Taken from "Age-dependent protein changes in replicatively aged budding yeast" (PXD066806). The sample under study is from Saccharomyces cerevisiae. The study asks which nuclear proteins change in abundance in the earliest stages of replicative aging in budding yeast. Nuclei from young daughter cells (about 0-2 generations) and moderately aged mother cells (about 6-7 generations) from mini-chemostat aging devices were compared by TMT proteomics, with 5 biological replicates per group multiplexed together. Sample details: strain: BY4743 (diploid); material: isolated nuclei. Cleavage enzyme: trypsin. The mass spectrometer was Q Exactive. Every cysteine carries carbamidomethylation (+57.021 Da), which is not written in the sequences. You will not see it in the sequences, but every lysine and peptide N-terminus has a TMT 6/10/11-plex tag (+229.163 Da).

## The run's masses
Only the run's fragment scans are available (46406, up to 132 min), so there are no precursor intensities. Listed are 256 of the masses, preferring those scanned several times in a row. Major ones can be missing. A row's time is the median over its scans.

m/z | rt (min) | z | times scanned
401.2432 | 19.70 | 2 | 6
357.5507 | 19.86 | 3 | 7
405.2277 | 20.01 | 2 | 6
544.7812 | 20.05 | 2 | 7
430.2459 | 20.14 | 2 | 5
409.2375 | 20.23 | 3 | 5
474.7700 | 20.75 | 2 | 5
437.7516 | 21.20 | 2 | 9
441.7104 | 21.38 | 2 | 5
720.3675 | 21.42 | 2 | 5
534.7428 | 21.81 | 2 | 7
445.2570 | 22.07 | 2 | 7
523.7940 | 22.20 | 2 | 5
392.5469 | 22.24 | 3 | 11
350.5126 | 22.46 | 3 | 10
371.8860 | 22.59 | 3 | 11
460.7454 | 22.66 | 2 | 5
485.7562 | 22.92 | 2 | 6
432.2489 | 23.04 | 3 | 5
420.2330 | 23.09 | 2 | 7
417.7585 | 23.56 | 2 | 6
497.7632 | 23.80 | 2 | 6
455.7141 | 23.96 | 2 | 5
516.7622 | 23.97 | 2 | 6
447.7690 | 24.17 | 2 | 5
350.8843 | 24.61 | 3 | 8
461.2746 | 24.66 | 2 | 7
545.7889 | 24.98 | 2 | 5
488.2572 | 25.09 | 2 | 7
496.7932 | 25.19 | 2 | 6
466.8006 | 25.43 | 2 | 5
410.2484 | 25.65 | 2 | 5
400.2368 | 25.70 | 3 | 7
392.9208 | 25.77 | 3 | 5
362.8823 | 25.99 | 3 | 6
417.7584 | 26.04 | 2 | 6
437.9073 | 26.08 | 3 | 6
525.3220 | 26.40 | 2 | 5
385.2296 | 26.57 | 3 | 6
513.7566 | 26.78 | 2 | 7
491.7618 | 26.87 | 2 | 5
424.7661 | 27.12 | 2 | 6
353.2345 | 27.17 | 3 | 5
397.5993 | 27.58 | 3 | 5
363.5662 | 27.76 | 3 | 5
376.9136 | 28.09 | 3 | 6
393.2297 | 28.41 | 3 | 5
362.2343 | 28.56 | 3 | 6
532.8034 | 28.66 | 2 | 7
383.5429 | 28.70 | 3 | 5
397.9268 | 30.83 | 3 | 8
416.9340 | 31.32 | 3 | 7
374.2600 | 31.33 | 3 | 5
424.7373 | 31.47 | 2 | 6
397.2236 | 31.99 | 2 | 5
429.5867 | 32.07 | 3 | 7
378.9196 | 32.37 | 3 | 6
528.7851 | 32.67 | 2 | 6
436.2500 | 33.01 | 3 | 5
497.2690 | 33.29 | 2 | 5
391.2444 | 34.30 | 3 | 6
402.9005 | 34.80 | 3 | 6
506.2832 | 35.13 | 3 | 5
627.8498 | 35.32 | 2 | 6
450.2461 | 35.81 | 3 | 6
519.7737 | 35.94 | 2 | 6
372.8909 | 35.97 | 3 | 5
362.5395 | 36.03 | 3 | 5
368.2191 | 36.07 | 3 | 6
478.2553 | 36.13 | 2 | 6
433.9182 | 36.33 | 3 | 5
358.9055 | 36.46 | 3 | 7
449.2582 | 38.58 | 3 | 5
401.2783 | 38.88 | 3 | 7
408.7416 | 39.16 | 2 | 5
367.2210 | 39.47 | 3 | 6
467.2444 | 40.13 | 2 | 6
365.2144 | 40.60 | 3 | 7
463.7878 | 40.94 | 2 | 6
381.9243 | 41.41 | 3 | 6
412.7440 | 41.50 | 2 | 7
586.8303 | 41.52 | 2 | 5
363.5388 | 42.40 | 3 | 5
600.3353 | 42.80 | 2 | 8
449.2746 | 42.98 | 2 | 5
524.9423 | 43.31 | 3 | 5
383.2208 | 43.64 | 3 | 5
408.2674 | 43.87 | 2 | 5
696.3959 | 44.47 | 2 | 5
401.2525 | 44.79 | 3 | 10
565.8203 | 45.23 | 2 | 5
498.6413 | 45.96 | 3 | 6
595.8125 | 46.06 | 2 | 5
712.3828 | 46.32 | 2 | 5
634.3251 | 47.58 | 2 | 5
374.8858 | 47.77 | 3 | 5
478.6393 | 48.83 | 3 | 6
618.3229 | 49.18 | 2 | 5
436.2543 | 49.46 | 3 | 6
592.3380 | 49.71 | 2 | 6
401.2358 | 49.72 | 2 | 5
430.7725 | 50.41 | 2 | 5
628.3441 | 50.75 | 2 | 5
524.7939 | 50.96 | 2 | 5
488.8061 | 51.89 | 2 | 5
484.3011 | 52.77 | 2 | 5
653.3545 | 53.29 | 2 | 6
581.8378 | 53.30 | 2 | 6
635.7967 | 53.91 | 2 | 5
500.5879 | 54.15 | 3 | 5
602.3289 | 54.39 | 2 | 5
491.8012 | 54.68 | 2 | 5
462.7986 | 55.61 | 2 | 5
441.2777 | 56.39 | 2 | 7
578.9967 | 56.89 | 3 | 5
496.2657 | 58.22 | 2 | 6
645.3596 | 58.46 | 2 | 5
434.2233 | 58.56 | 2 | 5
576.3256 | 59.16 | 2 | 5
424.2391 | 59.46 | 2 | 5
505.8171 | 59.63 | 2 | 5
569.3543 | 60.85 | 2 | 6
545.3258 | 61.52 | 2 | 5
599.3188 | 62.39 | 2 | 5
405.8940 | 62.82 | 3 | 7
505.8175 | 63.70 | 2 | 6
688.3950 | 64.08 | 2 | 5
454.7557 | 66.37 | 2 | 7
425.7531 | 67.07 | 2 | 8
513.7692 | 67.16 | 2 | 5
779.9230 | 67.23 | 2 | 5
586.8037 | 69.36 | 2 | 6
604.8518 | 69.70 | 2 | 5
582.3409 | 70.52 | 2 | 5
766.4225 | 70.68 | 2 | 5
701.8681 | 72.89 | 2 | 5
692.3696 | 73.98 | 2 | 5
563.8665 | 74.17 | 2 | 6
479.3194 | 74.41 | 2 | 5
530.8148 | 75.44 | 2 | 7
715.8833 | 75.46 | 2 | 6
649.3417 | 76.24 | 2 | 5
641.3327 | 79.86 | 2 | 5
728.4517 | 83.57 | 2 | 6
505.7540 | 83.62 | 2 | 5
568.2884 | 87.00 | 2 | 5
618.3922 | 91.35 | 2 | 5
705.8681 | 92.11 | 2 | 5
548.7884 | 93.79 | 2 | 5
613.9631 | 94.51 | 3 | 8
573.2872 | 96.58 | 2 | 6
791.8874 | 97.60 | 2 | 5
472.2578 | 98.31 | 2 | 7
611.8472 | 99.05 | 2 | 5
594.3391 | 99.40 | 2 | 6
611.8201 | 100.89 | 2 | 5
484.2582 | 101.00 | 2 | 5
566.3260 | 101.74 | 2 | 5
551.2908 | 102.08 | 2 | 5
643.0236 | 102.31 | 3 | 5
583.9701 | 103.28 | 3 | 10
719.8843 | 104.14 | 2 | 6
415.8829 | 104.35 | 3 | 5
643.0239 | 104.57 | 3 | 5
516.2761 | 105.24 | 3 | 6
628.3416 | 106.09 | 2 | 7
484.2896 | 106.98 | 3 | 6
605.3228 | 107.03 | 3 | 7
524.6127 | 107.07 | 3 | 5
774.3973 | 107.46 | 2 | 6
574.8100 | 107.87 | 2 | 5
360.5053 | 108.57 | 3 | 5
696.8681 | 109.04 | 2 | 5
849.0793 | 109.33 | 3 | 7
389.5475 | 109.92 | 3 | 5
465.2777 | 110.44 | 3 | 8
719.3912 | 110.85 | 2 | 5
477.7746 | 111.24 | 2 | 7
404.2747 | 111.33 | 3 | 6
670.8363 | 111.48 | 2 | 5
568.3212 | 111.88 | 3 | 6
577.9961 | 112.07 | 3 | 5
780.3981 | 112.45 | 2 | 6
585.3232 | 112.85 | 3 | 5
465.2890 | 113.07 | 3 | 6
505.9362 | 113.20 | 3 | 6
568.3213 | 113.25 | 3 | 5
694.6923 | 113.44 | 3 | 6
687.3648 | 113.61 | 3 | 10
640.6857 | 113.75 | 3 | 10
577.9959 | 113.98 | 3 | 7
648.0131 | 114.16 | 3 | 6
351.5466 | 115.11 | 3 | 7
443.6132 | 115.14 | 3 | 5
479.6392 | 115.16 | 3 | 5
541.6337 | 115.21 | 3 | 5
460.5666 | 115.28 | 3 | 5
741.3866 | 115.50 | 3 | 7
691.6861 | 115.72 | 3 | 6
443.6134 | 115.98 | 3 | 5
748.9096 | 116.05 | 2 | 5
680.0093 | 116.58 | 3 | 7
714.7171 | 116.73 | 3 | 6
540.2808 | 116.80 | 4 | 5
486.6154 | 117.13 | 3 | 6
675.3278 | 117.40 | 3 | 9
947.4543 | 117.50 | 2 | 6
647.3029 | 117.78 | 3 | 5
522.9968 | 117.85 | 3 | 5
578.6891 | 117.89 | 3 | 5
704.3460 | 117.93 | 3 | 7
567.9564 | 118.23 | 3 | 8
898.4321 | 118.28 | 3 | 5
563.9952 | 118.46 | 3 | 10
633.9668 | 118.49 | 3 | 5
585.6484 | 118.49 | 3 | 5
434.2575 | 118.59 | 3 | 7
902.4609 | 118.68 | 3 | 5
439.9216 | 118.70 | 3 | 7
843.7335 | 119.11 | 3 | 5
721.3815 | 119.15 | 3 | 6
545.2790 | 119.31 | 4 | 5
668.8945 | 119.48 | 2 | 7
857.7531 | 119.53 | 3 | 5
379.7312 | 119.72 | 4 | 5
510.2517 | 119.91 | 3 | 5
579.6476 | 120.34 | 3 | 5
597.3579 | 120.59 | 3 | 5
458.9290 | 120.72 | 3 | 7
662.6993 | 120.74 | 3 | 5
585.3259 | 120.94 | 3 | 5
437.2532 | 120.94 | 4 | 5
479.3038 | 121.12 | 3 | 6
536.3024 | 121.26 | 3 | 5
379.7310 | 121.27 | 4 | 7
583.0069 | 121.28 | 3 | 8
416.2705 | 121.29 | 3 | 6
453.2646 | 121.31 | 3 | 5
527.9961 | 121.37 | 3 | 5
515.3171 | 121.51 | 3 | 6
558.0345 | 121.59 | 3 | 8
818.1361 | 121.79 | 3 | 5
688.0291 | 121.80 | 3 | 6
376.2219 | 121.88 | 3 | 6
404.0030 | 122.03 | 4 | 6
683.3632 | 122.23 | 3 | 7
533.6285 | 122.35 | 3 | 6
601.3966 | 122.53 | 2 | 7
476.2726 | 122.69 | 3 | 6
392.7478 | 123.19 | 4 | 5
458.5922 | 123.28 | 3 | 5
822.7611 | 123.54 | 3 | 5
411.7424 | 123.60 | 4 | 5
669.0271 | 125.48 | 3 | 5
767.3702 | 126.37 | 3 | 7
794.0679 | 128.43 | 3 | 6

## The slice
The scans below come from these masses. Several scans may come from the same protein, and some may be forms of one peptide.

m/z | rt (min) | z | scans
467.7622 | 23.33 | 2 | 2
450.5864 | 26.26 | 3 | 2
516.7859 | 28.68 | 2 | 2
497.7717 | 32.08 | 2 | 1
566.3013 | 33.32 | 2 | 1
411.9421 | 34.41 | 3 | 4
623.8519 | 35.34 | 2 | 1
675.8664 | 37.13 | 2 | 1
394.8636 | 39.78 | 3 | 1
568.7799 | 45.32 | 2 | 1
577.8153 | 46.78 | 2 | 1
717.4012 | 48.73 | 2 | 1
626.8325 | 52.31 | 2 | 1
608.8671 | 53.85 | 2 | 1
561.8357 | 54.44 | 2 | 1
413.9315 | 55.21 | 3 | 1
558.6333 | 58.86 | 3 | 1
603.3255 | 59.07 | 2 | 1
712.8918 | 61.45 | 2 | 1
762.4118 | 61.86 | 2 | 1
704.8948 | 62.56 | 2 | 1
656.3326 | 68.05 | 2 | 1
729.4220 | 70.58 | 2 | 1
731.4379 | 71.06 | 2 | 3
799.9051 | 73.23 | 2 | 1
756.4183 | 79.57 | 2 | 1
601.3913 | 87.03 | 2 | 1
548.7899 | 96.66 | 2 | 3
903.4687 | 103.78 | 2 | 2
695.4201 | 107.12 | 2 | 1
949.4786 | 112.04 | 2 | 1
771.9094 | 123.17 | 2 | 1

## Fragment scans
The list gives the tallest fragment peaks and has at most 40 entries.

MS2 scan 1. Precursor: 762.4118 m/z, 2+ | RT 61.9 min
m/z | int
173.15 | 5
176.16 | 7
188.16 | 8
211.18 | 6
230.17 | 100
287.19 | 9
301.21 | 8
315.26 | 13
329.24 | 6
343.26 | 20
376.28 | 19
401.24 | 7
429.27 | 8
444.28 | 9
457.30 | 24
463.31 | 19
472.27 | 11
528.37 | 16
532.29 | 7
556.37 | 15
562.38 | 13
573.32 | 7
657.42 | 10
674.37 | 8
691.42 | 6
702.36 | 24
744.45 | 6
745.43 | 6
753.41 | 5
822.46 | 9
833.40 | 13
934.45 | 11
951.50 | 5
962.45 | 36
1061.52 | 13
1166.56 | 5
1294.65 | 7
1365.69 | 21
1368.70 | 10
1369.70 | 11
Matched peaks: intact tag (230.17), b1 (287.19), y1 (376.28), b3 (401.24), a4 (444.28), y2 (463.31), b4 (472.27), y3 (562.38), b5 (573.32), a6 (674.37), y4 (691.42), b6 (702.36), parent-H2O 2+ (753.41), y5 (822.46), b7 (833.40), a8 (934.45), y6 (951.50), b8 (962.45), b9 (1061.52)
Candidate sequences: {"GGGATEMEVSK": 0.99}
Source protein: T-complex protein 1 subunit eta (CCT7, P42943)

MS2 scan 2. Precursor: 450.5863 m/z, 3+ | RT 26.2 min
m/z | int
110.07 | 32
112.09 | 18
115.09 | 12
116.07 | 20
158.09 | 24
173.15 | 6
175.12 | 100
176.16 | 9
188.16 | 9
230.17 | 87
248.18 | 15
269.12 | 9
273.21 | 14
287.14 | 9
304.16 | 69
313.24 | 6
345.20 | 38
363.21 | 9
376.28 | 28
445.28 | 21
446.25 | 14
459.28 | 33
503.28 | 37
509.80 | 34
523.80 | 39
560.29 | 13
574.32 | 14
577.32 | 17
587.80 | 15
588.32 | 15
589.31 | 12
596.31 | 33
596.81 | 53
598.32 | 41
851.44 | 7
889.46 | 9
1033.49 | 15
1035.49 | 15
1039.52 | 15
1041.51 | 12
Matched peaks: Imm-R-NH3 (112.09), y1-NH3 (158.09), y1 (175.12), intact tag (230.17), y2-NH3 (287.14), y2 (304.16), b1 (345.20), b2 (446.25), b4 2+ (459.28), y6 2+ (503.28), b5 2+ (523.80), b3 (560.29), b6 2+ (588.32)
Candidate sequences: {"DTNKEER": 0.99}
Source protein: Eukaryotic peptide chain release factor GTP-binding subunit (SUP35, P05453)

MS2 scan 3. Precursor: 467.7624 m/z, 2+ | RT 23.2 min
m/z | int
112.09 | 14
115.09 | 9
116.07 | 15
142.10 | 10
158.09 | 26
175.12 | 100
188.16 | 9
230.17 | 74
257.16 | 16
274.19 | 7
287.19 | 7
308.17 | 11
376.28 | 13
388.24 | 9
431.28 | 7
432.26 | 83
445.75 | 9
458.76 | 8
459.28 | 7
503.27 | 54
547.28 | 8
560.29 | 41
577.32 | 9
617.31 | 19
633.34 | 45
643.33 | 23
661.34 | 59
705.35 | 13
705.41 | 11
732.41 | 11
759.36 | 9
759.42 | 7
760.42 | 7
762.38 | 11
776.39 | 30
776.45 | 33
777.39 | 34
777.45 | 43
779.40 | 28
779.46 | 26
Matched peaks: Imm-R-NH3 (112.09), y1-NH3 (158.09), y1 (175.12), intact tag (230.17), y2-NH3 (257.16), y2 (274.19), b1 (287.19), parent-H2O 2+ (458.76), b4 (560.29), a5 (633.34), b5-H2O (643.33), b5 (661.34)
Candidate sequences: {"GSADTVR": 0.70}
Source protein: Peroxisomal catalase A (CTA1, P15202), if the peptide is right

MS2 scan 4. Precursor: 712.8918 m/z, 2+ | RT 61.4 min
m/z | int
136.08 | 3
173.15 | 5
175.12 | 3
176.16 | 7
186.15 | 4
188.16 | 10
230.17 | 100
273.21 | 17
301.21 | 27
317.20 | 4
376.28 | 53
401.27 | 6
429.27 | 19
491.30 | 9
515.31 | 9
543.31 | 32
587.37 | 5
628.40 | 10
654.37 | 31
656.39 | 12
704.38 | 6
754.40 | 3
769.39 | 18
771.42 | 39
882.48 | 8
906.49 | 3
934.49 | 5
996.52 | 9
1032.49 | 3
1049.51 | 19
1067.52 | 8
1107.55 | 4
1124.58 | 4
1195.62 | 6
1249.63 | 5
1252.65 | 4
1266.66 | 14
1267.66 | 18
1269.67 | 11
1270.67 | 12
Matched peaks: Imm-Y (136.08), intact tag (230.17), a1 (273.21), b1 (301.21), y1 (376.28), a2 (401.27), b2 (429.27), y2 (491.30), a3 (515.31), b3 (543.31), a4 (628.40), y3 (654.37), b4 (656.39), parent-NH3 2+ (704.38), b5-NH3 (754.40), y4 (769.39), b5 (771.42), y5 (882.48), a6 (906.49), b6 (934.49), y6 (996.52), b7-NH3 (1032.49), b7 (1049.51), y7-NH3 (1107.55), y7 (1124.58)
Candidate sequences: {"AQNIDYDK": 0.99}
Source protein: Tryptophan--tRNA ligase, cytoplasmic (WRS1, Q12109)

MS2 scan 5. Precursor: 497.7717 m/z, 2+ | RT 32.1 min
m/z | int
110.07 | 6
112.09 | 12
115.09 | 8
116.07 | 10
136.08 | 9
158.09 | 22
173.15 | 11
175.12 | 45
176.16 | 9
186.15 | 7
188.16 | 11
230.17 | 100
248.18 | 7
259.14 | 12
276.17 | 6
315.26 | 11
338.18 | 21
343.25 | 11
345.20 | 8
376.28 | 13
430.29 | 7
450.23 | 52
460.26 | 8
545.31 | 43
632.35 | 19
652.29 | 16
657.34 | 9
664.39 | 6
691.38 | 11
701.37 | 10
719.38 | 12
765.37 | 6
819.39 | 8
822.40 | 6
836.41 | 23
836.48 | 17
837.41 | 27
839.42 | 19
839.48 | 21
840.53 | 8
Matched peaks: Imm-R-NH3 (112.09), y1-NH3 (158.09), y1 (175.12), intact tag (230.17), y2-NH3 (259.14), y2 (276.17), a1 (315.26), b1 (343.25), b2 (430.29), y4 (450.23), b3 (545.31), b4 (632.35), y6 (652.29), a5 (691.38), b5-H2O (701.37), b5 (719.38)
Candidate sequences: {"ISDSSTR": 0.99}
Source protein: General negative regulator of transcription subunit 1 (CDC39, P25655)

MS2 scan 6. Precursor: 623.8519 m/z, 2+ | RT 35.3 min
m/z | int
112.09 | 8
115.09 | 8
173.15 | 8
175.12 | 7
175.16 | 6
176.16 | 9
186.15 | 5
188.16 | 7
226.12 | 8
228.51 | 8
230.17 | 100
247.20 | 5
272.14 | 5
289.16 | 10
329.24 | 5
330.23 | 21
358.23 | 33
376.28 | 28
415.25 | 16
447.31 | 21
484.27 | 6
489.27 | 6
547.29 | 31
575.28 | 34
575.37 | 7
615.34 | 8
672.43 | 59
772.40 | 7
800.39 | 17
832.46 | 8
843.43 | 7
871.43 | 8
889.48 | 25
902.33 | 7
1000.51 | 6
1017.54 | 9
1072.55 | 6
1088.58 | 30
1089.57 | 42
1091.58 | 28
Matched peaks: PQ internal (226.12), intact tag (230.17), a1 (330.23), b1 (358.23), y1 (376.28), b2 (415.25), y2 (447.31), a3 (547.29), b3 (575.28), y3 (575.37), parent-NH3 2+ (615.34), y4 (672.43), a5 (772.40), b5 (800.39), y5 (832.46), a6 (843.43), b6 (871.43), y6 (889.48)
Candidate sequences: {"QGCPQAK": 0.99}
Source protein: T-complex protein 1 subunit eta (CCT7, P42943)

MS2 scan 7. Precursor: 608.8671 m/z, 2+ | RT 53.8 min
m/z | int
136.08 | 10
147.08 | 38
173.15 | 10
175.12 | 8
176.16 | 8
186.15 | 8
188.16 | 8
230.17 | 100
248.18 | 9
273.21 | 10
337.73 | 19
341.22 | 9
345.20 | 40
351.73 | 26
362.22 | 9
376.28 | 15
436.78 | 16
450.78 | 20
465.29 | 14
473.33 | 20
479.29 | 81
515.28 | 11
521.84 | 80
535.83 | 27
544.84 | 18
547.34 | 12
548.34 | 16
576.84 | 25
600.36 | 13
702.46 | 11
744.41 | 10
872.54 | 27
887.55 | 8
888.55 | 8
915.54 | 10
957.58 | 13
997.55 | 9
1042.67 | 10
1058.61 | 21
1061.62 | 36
Matched peaks: nothing assigned
Candidate sequences: none found

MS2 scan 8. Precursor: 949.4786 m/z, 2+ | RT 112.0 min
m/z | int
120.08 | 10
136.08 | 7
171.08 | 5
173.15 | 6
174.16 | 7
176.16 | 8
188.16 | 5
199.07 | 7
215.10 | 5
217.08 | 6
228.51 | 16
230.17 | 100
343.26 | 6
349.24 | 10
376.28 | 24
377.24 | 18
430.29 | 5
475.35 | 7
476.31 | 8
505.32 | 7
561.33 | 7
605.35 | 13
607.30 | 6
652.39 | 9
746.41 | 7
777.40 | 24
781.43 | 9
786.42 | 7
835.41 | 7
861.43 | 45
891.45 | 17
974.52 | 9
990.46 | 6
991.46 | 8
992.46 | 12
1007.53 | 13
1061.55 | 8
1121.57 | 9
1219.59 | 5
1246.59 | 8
Matched peaks: Imm-F (120.08), intact tag (230.17), a1 (349.24), y1 (376.28), b1 (377.24), b2 (476.31), y2 (505.32), b3 (605.35), y3 (652.39), b5 (777.40), y4 (781.43), b6 (891.45), y6 (1007.53), y7 (1121.57), b9 (1246.59)
Candidate sequences: {"FVEGDNPEEFEK": 0.99}
Source protein: Homocysteine/cysteine synthase (MET17, P06106)

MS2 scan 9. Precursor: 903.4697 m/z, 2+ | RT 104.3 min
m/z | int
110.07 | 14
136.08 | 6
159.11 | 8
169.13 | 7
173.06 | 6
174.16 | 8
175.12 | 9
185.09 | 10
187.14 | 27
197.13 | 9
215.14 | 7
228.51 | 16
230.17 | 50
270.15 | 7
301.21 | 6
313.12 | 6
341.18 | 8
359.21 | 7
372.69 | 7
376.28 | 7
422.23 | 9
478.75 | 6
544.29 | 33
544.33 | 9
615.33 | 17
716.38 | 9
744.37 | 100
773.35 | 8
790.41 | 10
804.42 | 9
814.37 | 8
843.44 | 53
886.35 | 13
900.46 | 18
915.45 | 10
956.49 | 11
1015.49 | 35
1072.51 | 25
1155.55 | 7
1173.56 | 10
Matched peaks: GD internal (173.06), TI-CO internal (187.14), TI-H2O internal (197.13), TI internal (215.14), intact tag (230.17), b1 (301.21), b3 (544.29), b4 (615.33), a5 (716.38), b5 (744.37), b6 (843.44), b7 (900.46), b8 (1015.49), b9 (1072.51), b10-H2O (1155.55), b10 (1173.56)
Candidate sequences: {"AQDAEVGDGTTSVTIL": 0.99}
Source protein: T-complex protein 1 subunit eta (CCT7, P42943)

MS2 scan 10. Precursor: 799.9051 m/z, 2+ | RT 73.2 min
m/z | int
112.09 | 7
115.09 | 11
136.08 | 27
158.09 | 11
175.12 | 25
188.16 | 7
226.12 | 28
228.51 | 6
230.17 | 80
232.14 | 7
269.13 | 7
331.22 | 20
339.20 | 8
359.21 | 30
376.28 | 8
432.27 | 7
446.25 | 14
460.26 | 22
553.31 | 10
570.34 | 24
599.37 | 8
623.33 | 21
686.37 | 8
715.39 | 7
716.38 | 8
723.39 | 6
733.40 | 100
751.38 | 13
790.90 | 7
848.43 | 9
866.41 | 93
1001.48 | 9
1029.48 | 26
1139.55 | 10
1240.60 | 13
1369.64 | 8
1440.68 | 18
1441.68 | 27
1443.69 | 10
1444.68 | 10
Matched peaks: Imm-R-NH3 (112.09), Imm-Y (136.08), y1-NH3 (158.09), y1 (175.12), PQ internal (226.12), intact tag (230.17), y2 (232.14), a1 (331.22), PQL internal (339.20), b1 (359.21), a2 (432.27), b2 (460.26), y5-NH3 (553.31), y5 (570.34), b3 (623.33), y6-NH3 (716.38), a4 (723.39), y6 (733.40), b4 (751.38), parent-H2O 2+ (790.90), y7 (848.43), b5 (866.41), a6 (1001.48), b6 (1029.48), y9 (1139.55), y10 (1240.60)
Candidate sequences: {"ETYQDYPQLGR": 0.99}
Source protein: Eukaryotic peptide chain release factor GTP-binding subunit (SUP35, P05453)

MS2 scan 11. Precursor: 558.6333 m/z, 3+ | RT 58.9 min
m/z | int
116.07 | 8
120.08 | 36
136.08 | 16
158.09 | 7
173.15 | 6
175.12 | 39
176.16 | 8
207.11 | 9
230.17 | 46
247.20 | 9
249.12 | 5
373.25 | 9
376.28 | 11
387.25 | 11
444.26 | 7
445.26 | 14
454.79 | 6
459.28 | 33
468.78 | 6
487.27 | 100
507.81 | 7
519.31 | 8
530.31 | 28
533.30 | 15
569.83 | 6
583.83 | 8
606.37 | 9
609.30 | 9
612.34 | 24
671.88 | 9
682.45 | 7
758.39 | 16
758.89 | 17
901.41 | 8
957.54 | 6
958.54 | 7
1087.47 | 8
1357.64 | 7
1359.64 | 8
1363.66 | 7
Matched peaks: Imm-F (120.08), Imm-Y (136.08), y1-NH3 (158.09), y1 (175.12), intact tag (230.17), b3 2+ (387.25), b4 2+ (468.78), b5 2+ (533.30), b6 2+ (583.83), y5 (609.30), b7 2+ (612.34), y7 (901.41), y9 (1087.47)
Candidate sequences: {"KGEYETGFER": 0.99}
Source protein: Eukaryotic peptide chain release factor GTP-binding subunit (SUP35, P05453)

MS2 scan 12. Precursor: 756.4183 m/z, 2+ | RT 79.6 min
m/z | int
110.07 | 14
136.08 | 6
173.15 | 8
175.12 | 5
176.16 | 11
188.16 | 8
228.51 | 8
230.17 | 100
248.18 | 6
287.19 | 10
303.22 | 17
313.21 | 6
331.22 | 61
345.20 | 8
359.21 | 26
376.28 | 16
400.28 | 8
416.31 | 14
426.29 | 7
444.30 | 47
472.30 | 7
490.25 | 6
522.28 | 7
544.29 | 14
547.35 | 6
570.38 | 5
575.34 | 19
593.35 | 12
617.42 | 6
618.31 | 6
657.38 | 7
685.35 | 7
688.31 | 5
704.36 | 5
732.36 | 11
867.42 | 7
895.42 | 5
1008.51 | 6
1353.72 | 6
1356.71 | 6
Matched peaks: Imm-Y (136.08), intact tag (230.17), a1 (331.22), b1 (359.21), y1 (376.28), b2 (490.25), y3 (617.42), b3 (618.31), a4 (704.36), b4 (732.36), a5 (867.42), b5 (895.42), b6 (1008.51)
Candidate sequences: {"EMQNYLQK": 0.99}
Source protein: General negative regulator of transcription subunit 1 (CDC39, P25655)

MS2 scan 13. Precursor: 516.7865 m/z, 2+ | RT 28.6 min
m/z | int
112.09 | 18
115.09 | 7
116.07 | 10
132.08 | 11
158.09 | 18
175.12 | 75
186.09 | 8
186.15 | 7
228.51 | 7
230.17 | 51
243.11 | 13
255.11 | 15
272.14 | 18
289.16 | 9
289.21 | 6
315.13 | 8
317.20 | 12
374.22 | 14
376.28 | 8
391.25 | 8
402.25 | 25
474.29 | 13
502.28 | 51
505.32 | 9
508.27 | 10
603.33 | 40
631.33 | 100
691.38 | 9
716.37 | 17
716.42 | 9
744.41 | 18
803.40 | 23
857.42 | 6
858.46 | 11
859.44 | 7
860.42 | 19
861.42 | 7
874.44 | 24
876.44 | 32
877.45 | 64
Matched peaks: Imm-R-NH3 (112.09), y1-NH3 (158.09), y1 (175.12), GQ internal (186.09), intact tag (230.17), y2-NH3 (272.14), y2 (289.16), a1 (289.21), GQE internal (315.13), b1 (317.20), b2 (374.22), y3 (402.25), a3 (474.29), b3 (502.28), parent-NH3 2+ (508.27), a4 (603.33), b4 (631.33), y6 (716.37), a5 (716.42), b5 (744.41)
Candidate sequences: {"SGQELNR": 0.99}
Source protein: Mitochondrial GTP/GDP carrier protein 1 (GGC1, P38988)

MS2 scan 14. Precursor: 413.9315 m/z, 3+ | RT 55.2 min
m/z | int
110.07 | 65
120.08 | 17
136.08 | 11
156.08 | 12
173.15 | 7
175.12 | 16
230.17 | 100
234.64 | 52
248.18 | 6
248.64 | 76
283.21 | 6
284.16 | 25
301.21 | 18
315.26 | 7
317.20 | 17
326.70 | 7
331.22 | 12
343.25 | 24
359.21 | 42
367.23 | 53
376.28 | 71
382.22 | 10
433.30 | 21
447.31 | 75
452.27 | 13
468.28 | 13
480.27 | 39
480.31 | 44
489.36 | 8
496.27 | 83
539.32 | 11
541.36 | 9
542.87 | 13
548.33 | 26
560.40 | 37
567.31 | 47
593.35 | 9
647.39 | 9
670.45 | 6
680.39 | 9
Matched peaks: Imm-H (110.07), intact tag (230.17), b2 2+ (248.64), b3 2+ (284.16), a1 (331.22), b1 (359.21), y1 (376.28), y2 (447.31), a2 (468.28), b2 (496.27), a3 (539.32), y3 (560.40), b3 (567.31), b4 (680.39)
Candidate sequences: {"EHALLAK": 0.95, "HEALALK": 0.05}
Source protein: Eukaryotic peptide chain release factor GTP-binding subunit (SUP35, P05453)

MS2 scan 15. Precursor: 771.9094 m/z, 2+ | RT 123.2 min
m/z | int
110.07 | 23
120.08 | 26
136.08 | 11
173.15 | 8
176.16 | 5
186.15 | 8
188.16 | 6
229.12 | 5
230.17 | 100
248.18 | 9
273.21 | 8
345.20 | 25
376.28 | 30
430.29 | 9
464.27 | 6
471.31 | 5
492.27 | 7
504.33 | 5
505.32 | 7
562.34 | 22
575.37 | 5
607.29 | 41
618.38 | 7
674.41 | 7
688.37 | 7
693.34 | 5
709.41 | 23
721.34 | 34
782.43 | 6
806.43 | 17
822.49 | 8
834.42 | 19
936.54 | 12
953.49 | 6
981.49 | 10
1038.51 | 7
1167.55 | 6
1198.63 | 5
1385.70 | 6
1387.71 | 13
Matched peaks: Imm-F (120.08), intact tag (230.17), b1 (345.20), y1 (376.28), a2 (464.27), b2 (492.27), y2 (505.32), y3 (562.34), b3 (607.29), a4 (693.34), y4 (709.41), b4 (721.34), a5 (806.43), y5 (822.49), b5 (834.42), y6 (936.54), a6 (953.49), b6 (981.49), b7 (1038.51), b8 (1167.55), y8 (1198.63)
Candidate sequences: {"DFDNLFGEK": 0.99}
Source protein: Mitochondrial GTP/GDP carrier protein 1 (GGC1, P38988)

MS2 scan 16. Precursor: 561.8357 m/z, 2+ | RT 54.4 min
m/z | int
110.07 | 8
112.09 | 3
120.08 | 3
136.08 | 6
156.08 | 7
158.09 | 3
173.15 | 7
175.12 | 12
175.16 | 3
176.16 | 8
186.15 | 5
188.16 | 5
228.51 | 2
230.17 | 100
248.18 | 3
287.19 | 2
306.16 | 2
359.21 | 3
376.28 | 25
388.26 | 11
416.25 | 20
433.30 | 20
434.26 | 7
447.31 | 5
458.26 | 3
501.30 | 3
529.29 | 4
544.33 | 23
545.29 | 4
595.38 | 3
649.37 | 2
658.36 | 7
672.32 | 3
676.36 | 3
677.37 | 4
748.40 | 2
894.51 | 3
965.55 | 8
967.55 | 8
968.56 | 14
Matched peaks: Imm-F (120.08), intact tag (230.17), b1 (287.19), y1 (376.28), y2 (447.31), b3 (458.26), a4 (501.30), b4 (529.29), b5 (676.36)
Candidate sequences: {"GGNAFAK": 0.75}
Source protein: Mitochondrial GTP/GDP carrier protein 1 (GGC1, P38988), if the peptide is right

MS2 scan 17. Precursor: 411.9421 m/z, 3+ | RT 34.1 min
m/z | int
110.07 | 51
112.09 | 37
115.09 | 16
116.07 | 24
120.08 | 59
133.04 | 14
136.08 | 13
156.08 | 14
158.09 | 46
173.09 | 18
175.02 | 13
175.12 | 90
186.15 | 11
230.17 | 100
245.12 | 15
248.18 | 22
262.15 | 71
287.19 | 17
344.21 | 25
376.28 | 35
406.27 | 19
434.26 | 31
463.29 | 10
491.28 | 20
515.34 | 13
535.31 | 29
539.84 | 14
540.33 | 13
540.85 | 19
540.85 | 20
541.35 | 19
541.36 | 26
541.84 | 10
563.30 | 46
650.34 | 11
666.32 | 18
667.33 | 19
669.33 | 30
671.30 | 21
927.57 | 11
Matched peaks: nothing assigned
Candidate sequences: unknown

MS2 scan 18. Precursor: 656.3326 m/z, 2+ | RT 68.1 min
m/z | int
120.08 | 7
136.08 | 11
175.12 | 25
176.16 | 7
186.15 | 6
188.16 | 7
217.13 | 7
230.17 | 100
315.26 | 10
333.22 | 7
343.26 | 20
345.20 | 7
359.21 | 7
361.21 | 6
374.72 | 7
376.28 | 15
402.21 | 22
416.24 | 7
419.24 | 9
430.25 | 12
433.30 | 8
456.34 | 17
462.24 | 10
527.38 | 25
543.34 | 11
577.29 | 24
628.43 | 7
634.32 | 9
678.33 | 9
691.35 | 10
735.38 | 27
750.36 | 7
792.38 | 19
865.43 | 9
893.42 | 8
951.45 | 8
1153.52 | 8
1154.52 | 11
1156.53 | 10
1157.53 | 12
Matched peaks: Imm-F (120.08), y1 (175.12), intact tag (230.17), a1 (333.22), b1 (361.21), y3-NH3 (402.21), y3 (419.24), b3 (577.29), b4 (678.33), y6 (735.38), b5 (792.38), a6 (865.43), b6 (893.42), y8 (951.45)
Candidate sequences: {"MTDTNTPFR": 0.99}
Source protein: General negative regulator of transcription subunit 1 (CDC39, P25655)

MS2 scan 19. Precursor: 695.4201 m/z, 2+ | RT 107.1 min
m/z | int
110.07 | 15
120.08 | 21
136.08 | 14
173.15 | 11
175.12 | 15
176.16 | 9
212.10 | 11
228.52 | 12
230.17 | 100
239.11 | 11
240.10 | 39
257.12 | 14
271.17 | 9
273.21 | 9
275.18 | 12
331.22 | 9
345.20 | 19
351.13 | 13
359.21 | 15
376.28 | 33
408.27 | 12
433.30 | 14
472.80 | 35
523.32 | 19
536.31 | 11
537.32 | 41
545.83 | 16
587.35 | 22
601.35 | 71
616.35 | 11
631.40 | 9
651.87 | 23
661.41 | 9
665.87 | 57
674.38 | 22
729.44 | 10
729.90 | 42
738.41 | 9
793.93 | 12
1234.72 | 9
Matched peaks: intact tag (230.17), b1 (345.20), y1 (376.28), y2 (433.30), b4 (616.35), y4 (661.41), b5 (729.44)
Candidate sequences: {"DLGTIVEGK": 0.90}
Source protein: Eukaryotic peptide chain release factor GTP-binding subunit (SUP35, P05453)

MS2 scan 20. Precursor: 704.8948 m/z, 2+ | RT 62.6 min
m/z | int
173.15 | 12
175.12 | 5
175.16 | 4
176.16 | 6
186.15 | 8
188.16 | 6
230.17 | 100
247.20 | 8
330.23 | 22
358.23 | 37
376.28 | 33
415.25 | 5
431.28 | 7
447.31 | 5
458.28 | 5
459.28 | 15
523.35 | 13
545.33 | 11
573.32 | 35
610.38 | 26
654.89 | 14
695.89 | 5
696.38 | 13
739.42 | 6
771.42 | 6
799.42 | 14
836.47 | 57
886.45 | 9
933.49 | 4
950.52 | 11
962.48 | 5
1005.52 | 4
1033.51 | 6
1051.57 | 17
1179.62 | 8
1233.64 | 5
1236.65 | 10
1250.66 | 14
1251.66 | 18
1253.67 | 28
Matched peaks: intact tag (230.17), a1 (330.23), b1 (358.23), y1 (376.28), a2 (431.28), b2 (459.28), y2 (523.35), a3 (545.33), b3 (573.32), y3 (610.38), parent-H2O 2+ (695.89), parent-NH3 2+ (696.38), y4 (739.42), a5 (771.42), b5 (799.42), y5 (836.47), b6 (886.45), y6-NH3 (933.49), y6 (950.52), a7 (1005.52), b7 (1033.51), y7 (1051.57)
Candidate sequences: {"QTNPESFK": 0.99}
Source protein: Mitochondrial GTP/GDP carrier protein 1 (GGC1, P38988)

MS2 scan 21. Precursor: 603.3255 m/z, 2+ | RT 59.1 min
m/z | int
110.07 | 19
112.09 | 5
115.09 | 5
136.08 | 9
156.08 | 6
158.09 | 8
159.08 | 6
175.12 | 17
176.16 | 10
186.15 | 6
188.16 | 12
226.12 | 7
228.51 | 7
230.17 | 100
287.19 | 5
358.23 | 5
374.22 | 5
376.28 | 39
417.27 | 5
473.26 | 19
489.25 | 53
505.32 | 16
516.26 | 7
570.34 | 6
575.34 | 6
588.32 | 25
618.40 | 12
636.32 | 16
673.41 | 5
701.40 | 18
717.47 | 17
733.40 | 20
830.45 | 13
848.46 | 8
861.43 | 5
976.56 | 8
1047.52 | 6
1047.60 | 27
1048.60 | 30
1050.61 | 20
Compared with scan 10, the neutral mass is about 393.16 Da lighter. The peaks in common include scan 10's y1, y5 and y6. Moved by the same mass: that scan's b4 to 358.23 (b1 here), b5 to 473.26 (b2 here), b6 to 636.32 (b3 here).
Matched peaks: Imm-R-NH3 (112.09), Imm-Y (136.08), y1-NH3 (158.09), y1 (175.12), intact tag (230.17), b1 (358.23), b2 (473.26), y5 (570.34), b3 (636.32), y6 (733.40), b5 (861.43)
Candidate sequences: {"QDYPQLGR": 0.99}
Source protein: Eukaryotic peptide chain release factor GTP-binding subunit (SUP35, P05453)

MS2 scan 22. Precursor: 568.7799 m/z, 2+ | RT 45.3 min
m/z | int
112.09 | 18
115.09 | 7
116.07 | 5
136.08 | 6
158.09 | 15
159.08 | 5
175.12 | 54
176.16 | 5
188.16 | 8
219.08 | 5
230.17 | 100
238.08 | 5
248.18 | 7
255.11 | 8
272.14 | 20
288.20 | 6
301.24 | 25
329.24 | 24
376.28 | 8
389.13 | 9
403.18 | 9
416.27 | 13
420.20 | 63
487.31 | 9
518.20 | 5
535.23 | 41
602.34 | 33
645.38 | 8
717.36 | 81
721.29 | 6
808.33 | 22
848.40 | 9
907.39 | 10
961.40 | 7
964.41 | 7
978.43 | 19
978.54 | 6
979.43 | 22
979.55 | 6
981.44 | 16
Matched peaks: Imm-R-NH3 (112.09), y1-NH3 (158.09), SA internal (159.08), y1 (175.12), intact tag (230.17), y2-NH3 (272.14), a1 (301.24), b1 (329.24), SADD internal (389.13), y3-NH3 (403.18), b2 (416.27), y3 (420.20), b3 (487.31), y4-NH3 (518.20), y4 (535.23), b4 (602.34), b5 (717.36), y6 (721.29), y7 (808.33), b6 (848.40)
Candidate sequences: {"VSADDMNR": 0.99}
Source protein: T-complex protein 1 subunit eta (CCT7, P42943)

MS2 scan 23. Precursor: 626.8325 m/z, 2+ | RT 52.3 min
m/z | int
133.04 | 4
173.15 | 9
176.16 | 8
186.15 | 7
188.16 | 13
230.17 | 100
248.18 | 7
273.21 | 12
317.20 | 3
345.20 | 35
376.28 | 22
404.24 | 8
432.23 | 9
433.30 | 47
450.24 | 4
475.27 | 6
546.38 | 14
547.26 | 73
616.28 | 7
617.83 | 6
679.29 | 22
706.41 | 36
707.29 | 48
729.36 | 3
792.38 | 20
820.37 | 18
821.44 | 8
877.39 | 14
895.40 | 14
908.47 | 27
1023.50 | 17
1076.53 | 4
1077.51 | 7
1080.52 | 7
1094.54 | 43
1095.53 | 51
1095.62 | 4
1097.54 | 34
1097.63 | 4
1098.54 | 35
Matched peaks: Imm-C(cam) (133.04), intact tag (230.17), a1 (317.20), b1 (345.20), y1 (376.28), a2 (404.24), b2 (432.23), y2 (433.30), y3 (546.38), b3 (547.26), parent-H2O 2+ (617.83), a4 (679.29), y4 (706.41), b4 (707.29), a5 (792.38), b5 (820.37), y5 (821.44), b6 (877.39), y6 (908.47)
Candidate sequences: {"DSDCIGK": 0.99}
Source protein: Tryptophan--tRNA ligase, cytoplasmic (WRS1, Q12109)

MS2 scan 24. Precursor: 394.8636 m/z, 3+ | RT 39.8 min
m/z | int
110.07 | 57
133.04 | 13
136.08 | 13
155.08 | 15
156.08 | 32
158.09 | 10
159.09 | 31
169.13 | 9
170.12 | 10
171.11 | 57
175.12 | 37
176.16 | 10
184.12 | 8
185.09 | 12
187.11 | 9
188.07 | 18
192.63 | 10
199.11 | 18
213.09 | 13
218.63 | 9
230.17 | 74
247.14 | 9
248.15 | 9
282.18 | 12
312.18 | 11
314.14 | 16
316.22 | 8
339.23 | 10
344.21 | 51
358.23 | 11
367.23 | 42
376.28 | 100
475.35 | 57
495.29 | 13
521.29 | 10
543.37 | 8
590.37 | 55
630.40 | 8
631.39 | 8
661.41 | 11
Matched peaks: nothing assigned
Candidate sequences: not identified

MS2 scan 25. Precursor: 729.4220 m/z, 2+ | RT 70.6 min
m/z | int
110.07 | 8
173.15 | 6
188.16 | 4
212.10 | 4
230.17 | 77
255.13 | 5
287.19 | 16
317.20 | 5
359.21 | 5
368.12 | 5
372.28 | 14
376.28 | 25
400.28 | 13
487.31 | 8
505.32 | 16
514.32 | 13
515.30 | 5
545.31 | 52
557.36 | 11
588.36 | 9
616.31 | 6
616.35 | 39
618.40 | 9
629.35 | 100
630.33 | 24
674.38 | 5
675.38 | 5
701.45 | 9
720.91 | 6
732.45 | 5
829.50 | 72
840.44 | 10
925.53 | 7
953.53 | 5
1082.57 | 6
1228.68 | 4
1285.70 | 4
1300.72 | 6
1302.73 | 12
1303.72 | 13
Matched peaks: PN internal (212.10), intact tag (230.17), b1 (287.19), a2 (372.28), y1 (376.28), b2 (400.28), y2-H2O (487.31), y2 (505.32), b3 (514.32), y3 (618.40), b4 (629.35), parent-NH3 2+ (720.91), y4 (732.45), y5 (829.50), b6 (840.44), a7 (925.53), b7 (953.53), b8 (1082.57)
Candidate sequences: {"GLNDPNIEK": 0.99}
Source protein: rRNA-processing protein UTP23 (UTP23, Q12339)

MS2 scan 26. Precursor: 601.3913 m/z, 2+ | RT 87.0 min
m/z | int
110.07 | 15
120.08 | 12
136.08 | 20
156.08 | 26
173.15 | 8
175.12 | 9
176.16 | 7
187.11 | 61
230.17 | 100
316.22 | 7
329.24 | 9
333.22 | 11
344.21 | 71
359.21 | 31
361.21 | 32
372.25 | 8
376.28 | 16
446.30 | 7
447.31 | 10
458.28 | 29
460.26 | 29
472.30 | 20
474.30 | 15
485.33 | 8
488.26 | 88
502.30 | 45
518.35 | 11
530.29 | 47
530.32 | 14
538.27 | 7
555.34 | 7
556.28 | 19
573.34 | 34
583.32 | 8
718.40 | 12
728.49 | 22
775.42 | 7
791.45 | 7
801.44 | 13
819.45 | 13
Matched peaks: intact tag (230.17), y4 2+ (316.22), a1 (333.22), b1 (361.21), y1 (376.28), a2 (446.30), y2 (447.31), b2 (474.30), y3 (518.35), y5 (728.49)
Candidate sequences: {"MLPIAAK": 0.90}
Source protein: Eukaryotic peptide chain release factor GTP-binding subunit (SUP35, P05453)

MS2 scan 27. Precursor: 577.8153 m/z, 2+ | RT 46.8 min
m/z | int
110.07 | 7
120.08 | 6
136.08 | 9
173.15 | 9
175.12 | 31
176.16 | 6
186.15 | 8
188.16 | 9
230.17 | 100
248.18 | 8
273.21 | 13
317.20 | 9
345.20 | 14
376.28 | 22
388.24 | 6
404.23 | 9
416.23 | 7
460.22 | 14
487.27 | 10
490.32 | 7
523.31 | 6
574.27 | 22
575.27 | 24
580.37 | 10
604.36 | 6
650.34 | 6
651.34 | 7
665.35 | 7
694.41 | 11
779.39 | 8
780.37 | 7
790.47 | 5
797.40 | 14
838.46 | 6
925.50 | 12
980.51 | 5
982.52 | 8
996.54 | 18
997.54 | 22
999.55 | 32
Matched peaks: nothing assigned
Candidate sequences: none found

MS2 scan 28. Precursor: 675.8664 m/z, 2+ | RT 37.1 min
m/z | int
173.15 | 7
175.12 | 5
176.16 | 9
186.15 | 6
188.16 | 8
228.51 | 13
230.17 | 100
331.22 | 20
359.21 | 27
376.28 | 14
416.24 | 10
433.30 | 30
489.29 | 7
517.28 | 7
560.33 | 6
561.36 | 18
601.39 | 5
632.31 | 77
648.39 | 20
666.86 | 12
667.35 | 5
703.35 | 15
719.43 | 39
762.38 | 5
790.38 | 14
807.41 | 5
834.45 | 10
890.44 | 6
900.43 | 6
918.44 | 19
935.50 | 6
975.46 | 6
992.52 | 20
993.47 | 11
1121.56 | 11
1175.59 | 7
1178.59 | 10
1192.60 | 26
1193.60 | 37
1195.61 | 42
Matched peaks: intact tag (230.17), a1 (331.22), b1 (359.21), y1 (376.28), b2 (416.24), y2 (433.30), a3 (489.29), b3 (517.28), y3 (561.36), b4 (632.31), y4 (648.39), parent-H2O 2+ (666.86), parent-NH3 2+ (667.35), b5 (703.35), y5 (719.43), a6 (762.38), b6 (790.38), y6 (834.45), a7 (890.44), b7-H2O (900.43), b7 (918.44), y7 (935.50), b8 (975.46), y8 (992.52)
Candidate sequences: {"EGTDASQGK": 0.99}
Source protein: T-complex protein 1 subunit eta (CCT7, P42943)

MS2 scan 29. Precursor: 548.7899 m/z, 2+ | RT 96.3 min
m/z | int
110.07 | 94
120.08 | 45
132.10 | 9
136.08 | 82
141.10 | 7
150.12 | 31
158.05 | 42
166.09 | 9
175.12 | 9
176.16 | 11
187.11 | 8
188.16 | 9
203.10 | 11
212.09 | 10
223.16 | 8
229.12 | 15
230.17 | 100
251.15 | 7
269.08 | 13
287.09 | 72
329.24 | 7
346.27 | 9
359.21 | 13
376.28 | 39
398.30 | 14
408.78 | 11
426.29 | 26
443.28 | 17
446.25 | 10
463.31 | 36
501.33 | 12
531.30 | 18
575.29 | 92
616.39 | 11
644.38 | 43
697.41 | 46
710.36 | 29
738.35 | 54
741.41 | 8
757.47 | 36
Matched peaks: y1 (132.10), Imm-Y (136.08), y2-NH3 (229.12), intact tag (230.17), b1 (359.21), b2 (446.25), b3 (575.29), a4 (710.36), b4 (738.35)
Candidate sequences: {"ESEYLNI": 0.50}
Source protein: Factor arrest protein 11 (FAR11, P53917), if the peptide is right

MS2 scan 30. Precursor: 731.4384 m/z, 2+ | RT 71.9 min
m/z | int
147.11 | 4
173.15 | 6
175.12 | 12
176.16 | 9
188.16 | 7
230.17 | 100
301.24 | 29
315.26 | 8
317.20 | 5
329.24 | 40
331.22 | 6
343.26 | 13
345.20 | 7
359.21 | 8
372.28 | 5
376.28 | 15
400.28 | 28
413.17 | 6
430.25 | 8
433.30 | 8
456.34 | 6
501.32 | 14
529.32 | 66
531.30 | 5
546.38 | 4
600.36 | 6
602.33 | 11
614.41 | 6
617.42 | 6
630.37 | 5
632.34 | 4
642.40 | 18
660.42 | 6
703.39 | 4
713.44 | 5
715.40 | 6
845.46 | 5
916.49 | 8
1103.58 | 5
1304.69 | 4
Matched peaks: intact tag (230.17), a1 (317.20), b1 (345.20), y1 (376.28), y2 (433.30), y3 (546.38), y4 (617.42), b6 (845.46), b7 (916.49)
Candidate sequences: {"DQGTTIAIGK": 0.90}
Source protein: Eukaryotic peptide chain release factor GTP-binding subunit (SUP35, P05453)

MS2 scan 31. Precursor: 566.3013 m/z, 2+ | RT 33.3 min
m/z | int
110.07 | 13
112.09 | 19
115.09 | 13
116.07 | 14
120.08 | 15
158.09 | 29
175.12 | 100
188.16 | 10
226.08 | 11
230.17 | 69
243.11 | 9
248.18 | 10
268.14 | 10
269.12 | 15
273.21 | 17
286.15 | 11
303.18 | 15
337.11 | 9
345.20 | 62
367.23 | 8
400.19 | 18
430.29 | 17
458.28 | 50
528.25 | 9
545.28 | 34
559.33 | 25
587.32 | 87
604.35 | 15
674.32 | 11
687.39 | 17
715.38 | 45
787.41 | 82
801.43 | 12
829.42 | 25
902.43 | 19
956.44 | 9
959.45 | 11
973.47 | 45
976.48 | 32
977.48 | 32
Matched peaks: Imm-R-NH3 (112.09), y1-NH3 (158.09), y1 (175.12), intact tag (230.17), QN internal (243.11), y2-NH3 (286.15), y2 (303.18), b1 (345.20), y3-NH3 (400.19), a2 (430.29), b2 (458.28), y4-NH3 (528.25), y4 (545.28), a3 (559.33), b3 (587.32), y5 (674.32), a4 (687.39), b4 (715.38), y6 (787.41), a5 (801.43), b5 (829.42)
Candidate sequences: {"DLEQNQR": 0.99}
Source protein: General negative regulator of transcription subunit 1 (CDC39, P25655)

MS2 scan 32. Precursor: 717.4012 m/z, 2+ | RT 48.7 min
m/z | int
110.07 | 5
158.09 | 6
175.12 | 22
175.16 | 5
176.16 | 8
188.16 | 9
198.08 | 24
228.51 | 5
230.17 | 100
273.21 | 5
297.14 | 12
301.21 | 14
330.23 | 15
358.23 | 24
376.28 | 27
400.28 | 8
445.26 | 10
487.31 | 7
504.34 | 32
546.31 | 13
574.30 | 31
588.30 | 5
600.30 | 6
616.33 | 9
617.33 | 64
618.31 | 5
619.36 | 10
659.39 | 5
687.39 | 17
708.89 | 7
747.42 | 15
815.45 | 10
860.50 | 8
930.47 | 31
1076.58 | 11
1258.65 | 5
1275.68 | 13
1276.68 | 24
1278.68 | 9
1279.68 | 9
Matched peaks: intact tag (230.17), a1 (330.23), b1 (358.23), y1 (376.28), b2 (445.26), y2-NH3 (487.31), y2 (504.34), a3 (546.31), b3 (574.30), y3 (619.36), a4 (659.39), b4 (687.39), parent-NH3 2+ (708.89), y4 (747.42), b5 (815.45), y5 (860.50), b6 (930.47), y7 (1076.58)
Candidate sequences: {"QSEIQDQK": 0.99}
Source protein: Repressible acid phosphatase (PHO5, P00635)

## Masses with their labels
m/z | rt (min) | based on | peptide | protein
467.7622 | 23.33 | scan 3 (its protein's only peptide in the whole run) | GSADTVR (uncertain) | CTA1, if the peptide is right (rests on one peptide)
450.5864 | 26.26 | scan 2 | DTNKEER | SUP35
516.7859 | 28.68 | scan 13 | SGQELNR | GGC1
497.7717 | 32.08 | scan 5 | ISDSSTR | CDC39
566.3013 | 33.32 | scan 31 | DLEQNQR | CDC39
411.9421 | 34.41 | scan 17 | unassigned | -
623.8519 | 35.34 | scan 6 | QGCPQAK | CCT7
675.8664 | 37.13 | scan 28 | EGTDASQGK | CCT7
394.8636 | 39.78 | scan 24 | unassigned | -
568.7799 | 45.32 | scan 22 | VSADDMNR | CCT7
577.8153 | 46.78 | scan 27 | unassigned | -
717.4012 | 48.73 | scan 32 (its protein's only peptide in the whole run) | QSEIQDQK | PHO5 (rests on one peptide)
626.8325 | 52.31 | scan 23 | DSDCIGK | WRS1
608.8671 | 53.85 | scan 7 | unassigned | -
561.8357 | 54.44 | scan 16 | GGNAFAK (uncertain) | GGC1, if the peptide is right
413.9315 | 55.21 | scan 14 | EHALLAK | SUP35
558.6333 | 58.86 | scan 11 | KGEYETGFER | SUP35
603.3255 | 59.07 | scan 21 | QDYPQLGR | SUP35
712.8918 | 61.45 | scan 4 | AQNIDYDK | WRS1
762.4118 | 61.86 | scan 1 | GGGATEMEVSK | CCT7
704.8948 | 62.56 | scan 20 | QTNPESFK | GGC1
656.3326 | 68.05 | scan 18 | MTDTNTPFR | CDC39
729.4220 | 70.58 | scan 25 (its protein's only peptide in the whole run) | GLNDPNIEK | UTP23 (rests on one peptide)
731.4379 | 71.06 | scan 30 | DQGTTIAIGK | SUP35
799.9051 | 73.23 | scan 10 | ETYQDYPQLGR | SUP35
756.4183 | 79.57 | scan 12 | EMQNYLQK | CDC39
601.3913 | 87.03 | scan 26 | MLPIAAK | SUP35
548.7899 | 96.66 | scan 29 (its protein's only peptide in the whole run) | ESEYLNI (uncertain) | FAR11, if the peptide is right (rests on one peptide)
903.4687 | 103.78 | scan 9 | AQDAEVGDGTTSVTIL | CCT7
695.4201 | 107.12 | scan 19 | DLGTIVEGK | SUP35
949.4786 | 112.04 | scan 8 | FVEGDNPEEFEK | MET17
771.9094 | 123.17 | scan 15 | DFDNLFGEK | GGC1

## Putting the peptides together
- Scans 1, 6, 9, 22 and 28: 5 peptides of T-complex protein 1 subunit eta (CCT7, P42943). These scans cover residues 15-23, 89-104, 318-325, 366-372 and 412-422 of its 550 residues.
- Scans 2, 10, 11, 14, 19, 21, 26 and 30: 8 peptides of Eukaryotic peptide chain release factor GTP-binding subunit (SUP35, P05453). These scans cover residues 314-320, 373-382, 388-394, 491-497, 500-508, 655-665 and 670-679 of its 685 residues.
- Scans 4 and 23: 2 peptides of Tryptophan--tRNA ligase, cytoplasmic (WRS1, Q12109). These scans cover residues 42-49 and 217-223 of its 432 residues.
- Scans 5, 12, 18 and 31: 4 peptides of General negative regulator of transcription subunit 1 (CDC39, P25655). These scans cover residues 521-529, 600-607, 1359-1365 and 1714-1720 of its 2108 residues.
- Scans 13, 15 and 20: 3 peptides of Mitochondrial GTP/GDP carrier protein 1 (GGC1, P38988). These scans cover residues 47-53, 107-115 and 147-154 of its 300 residues. Scan 16 may belong here too.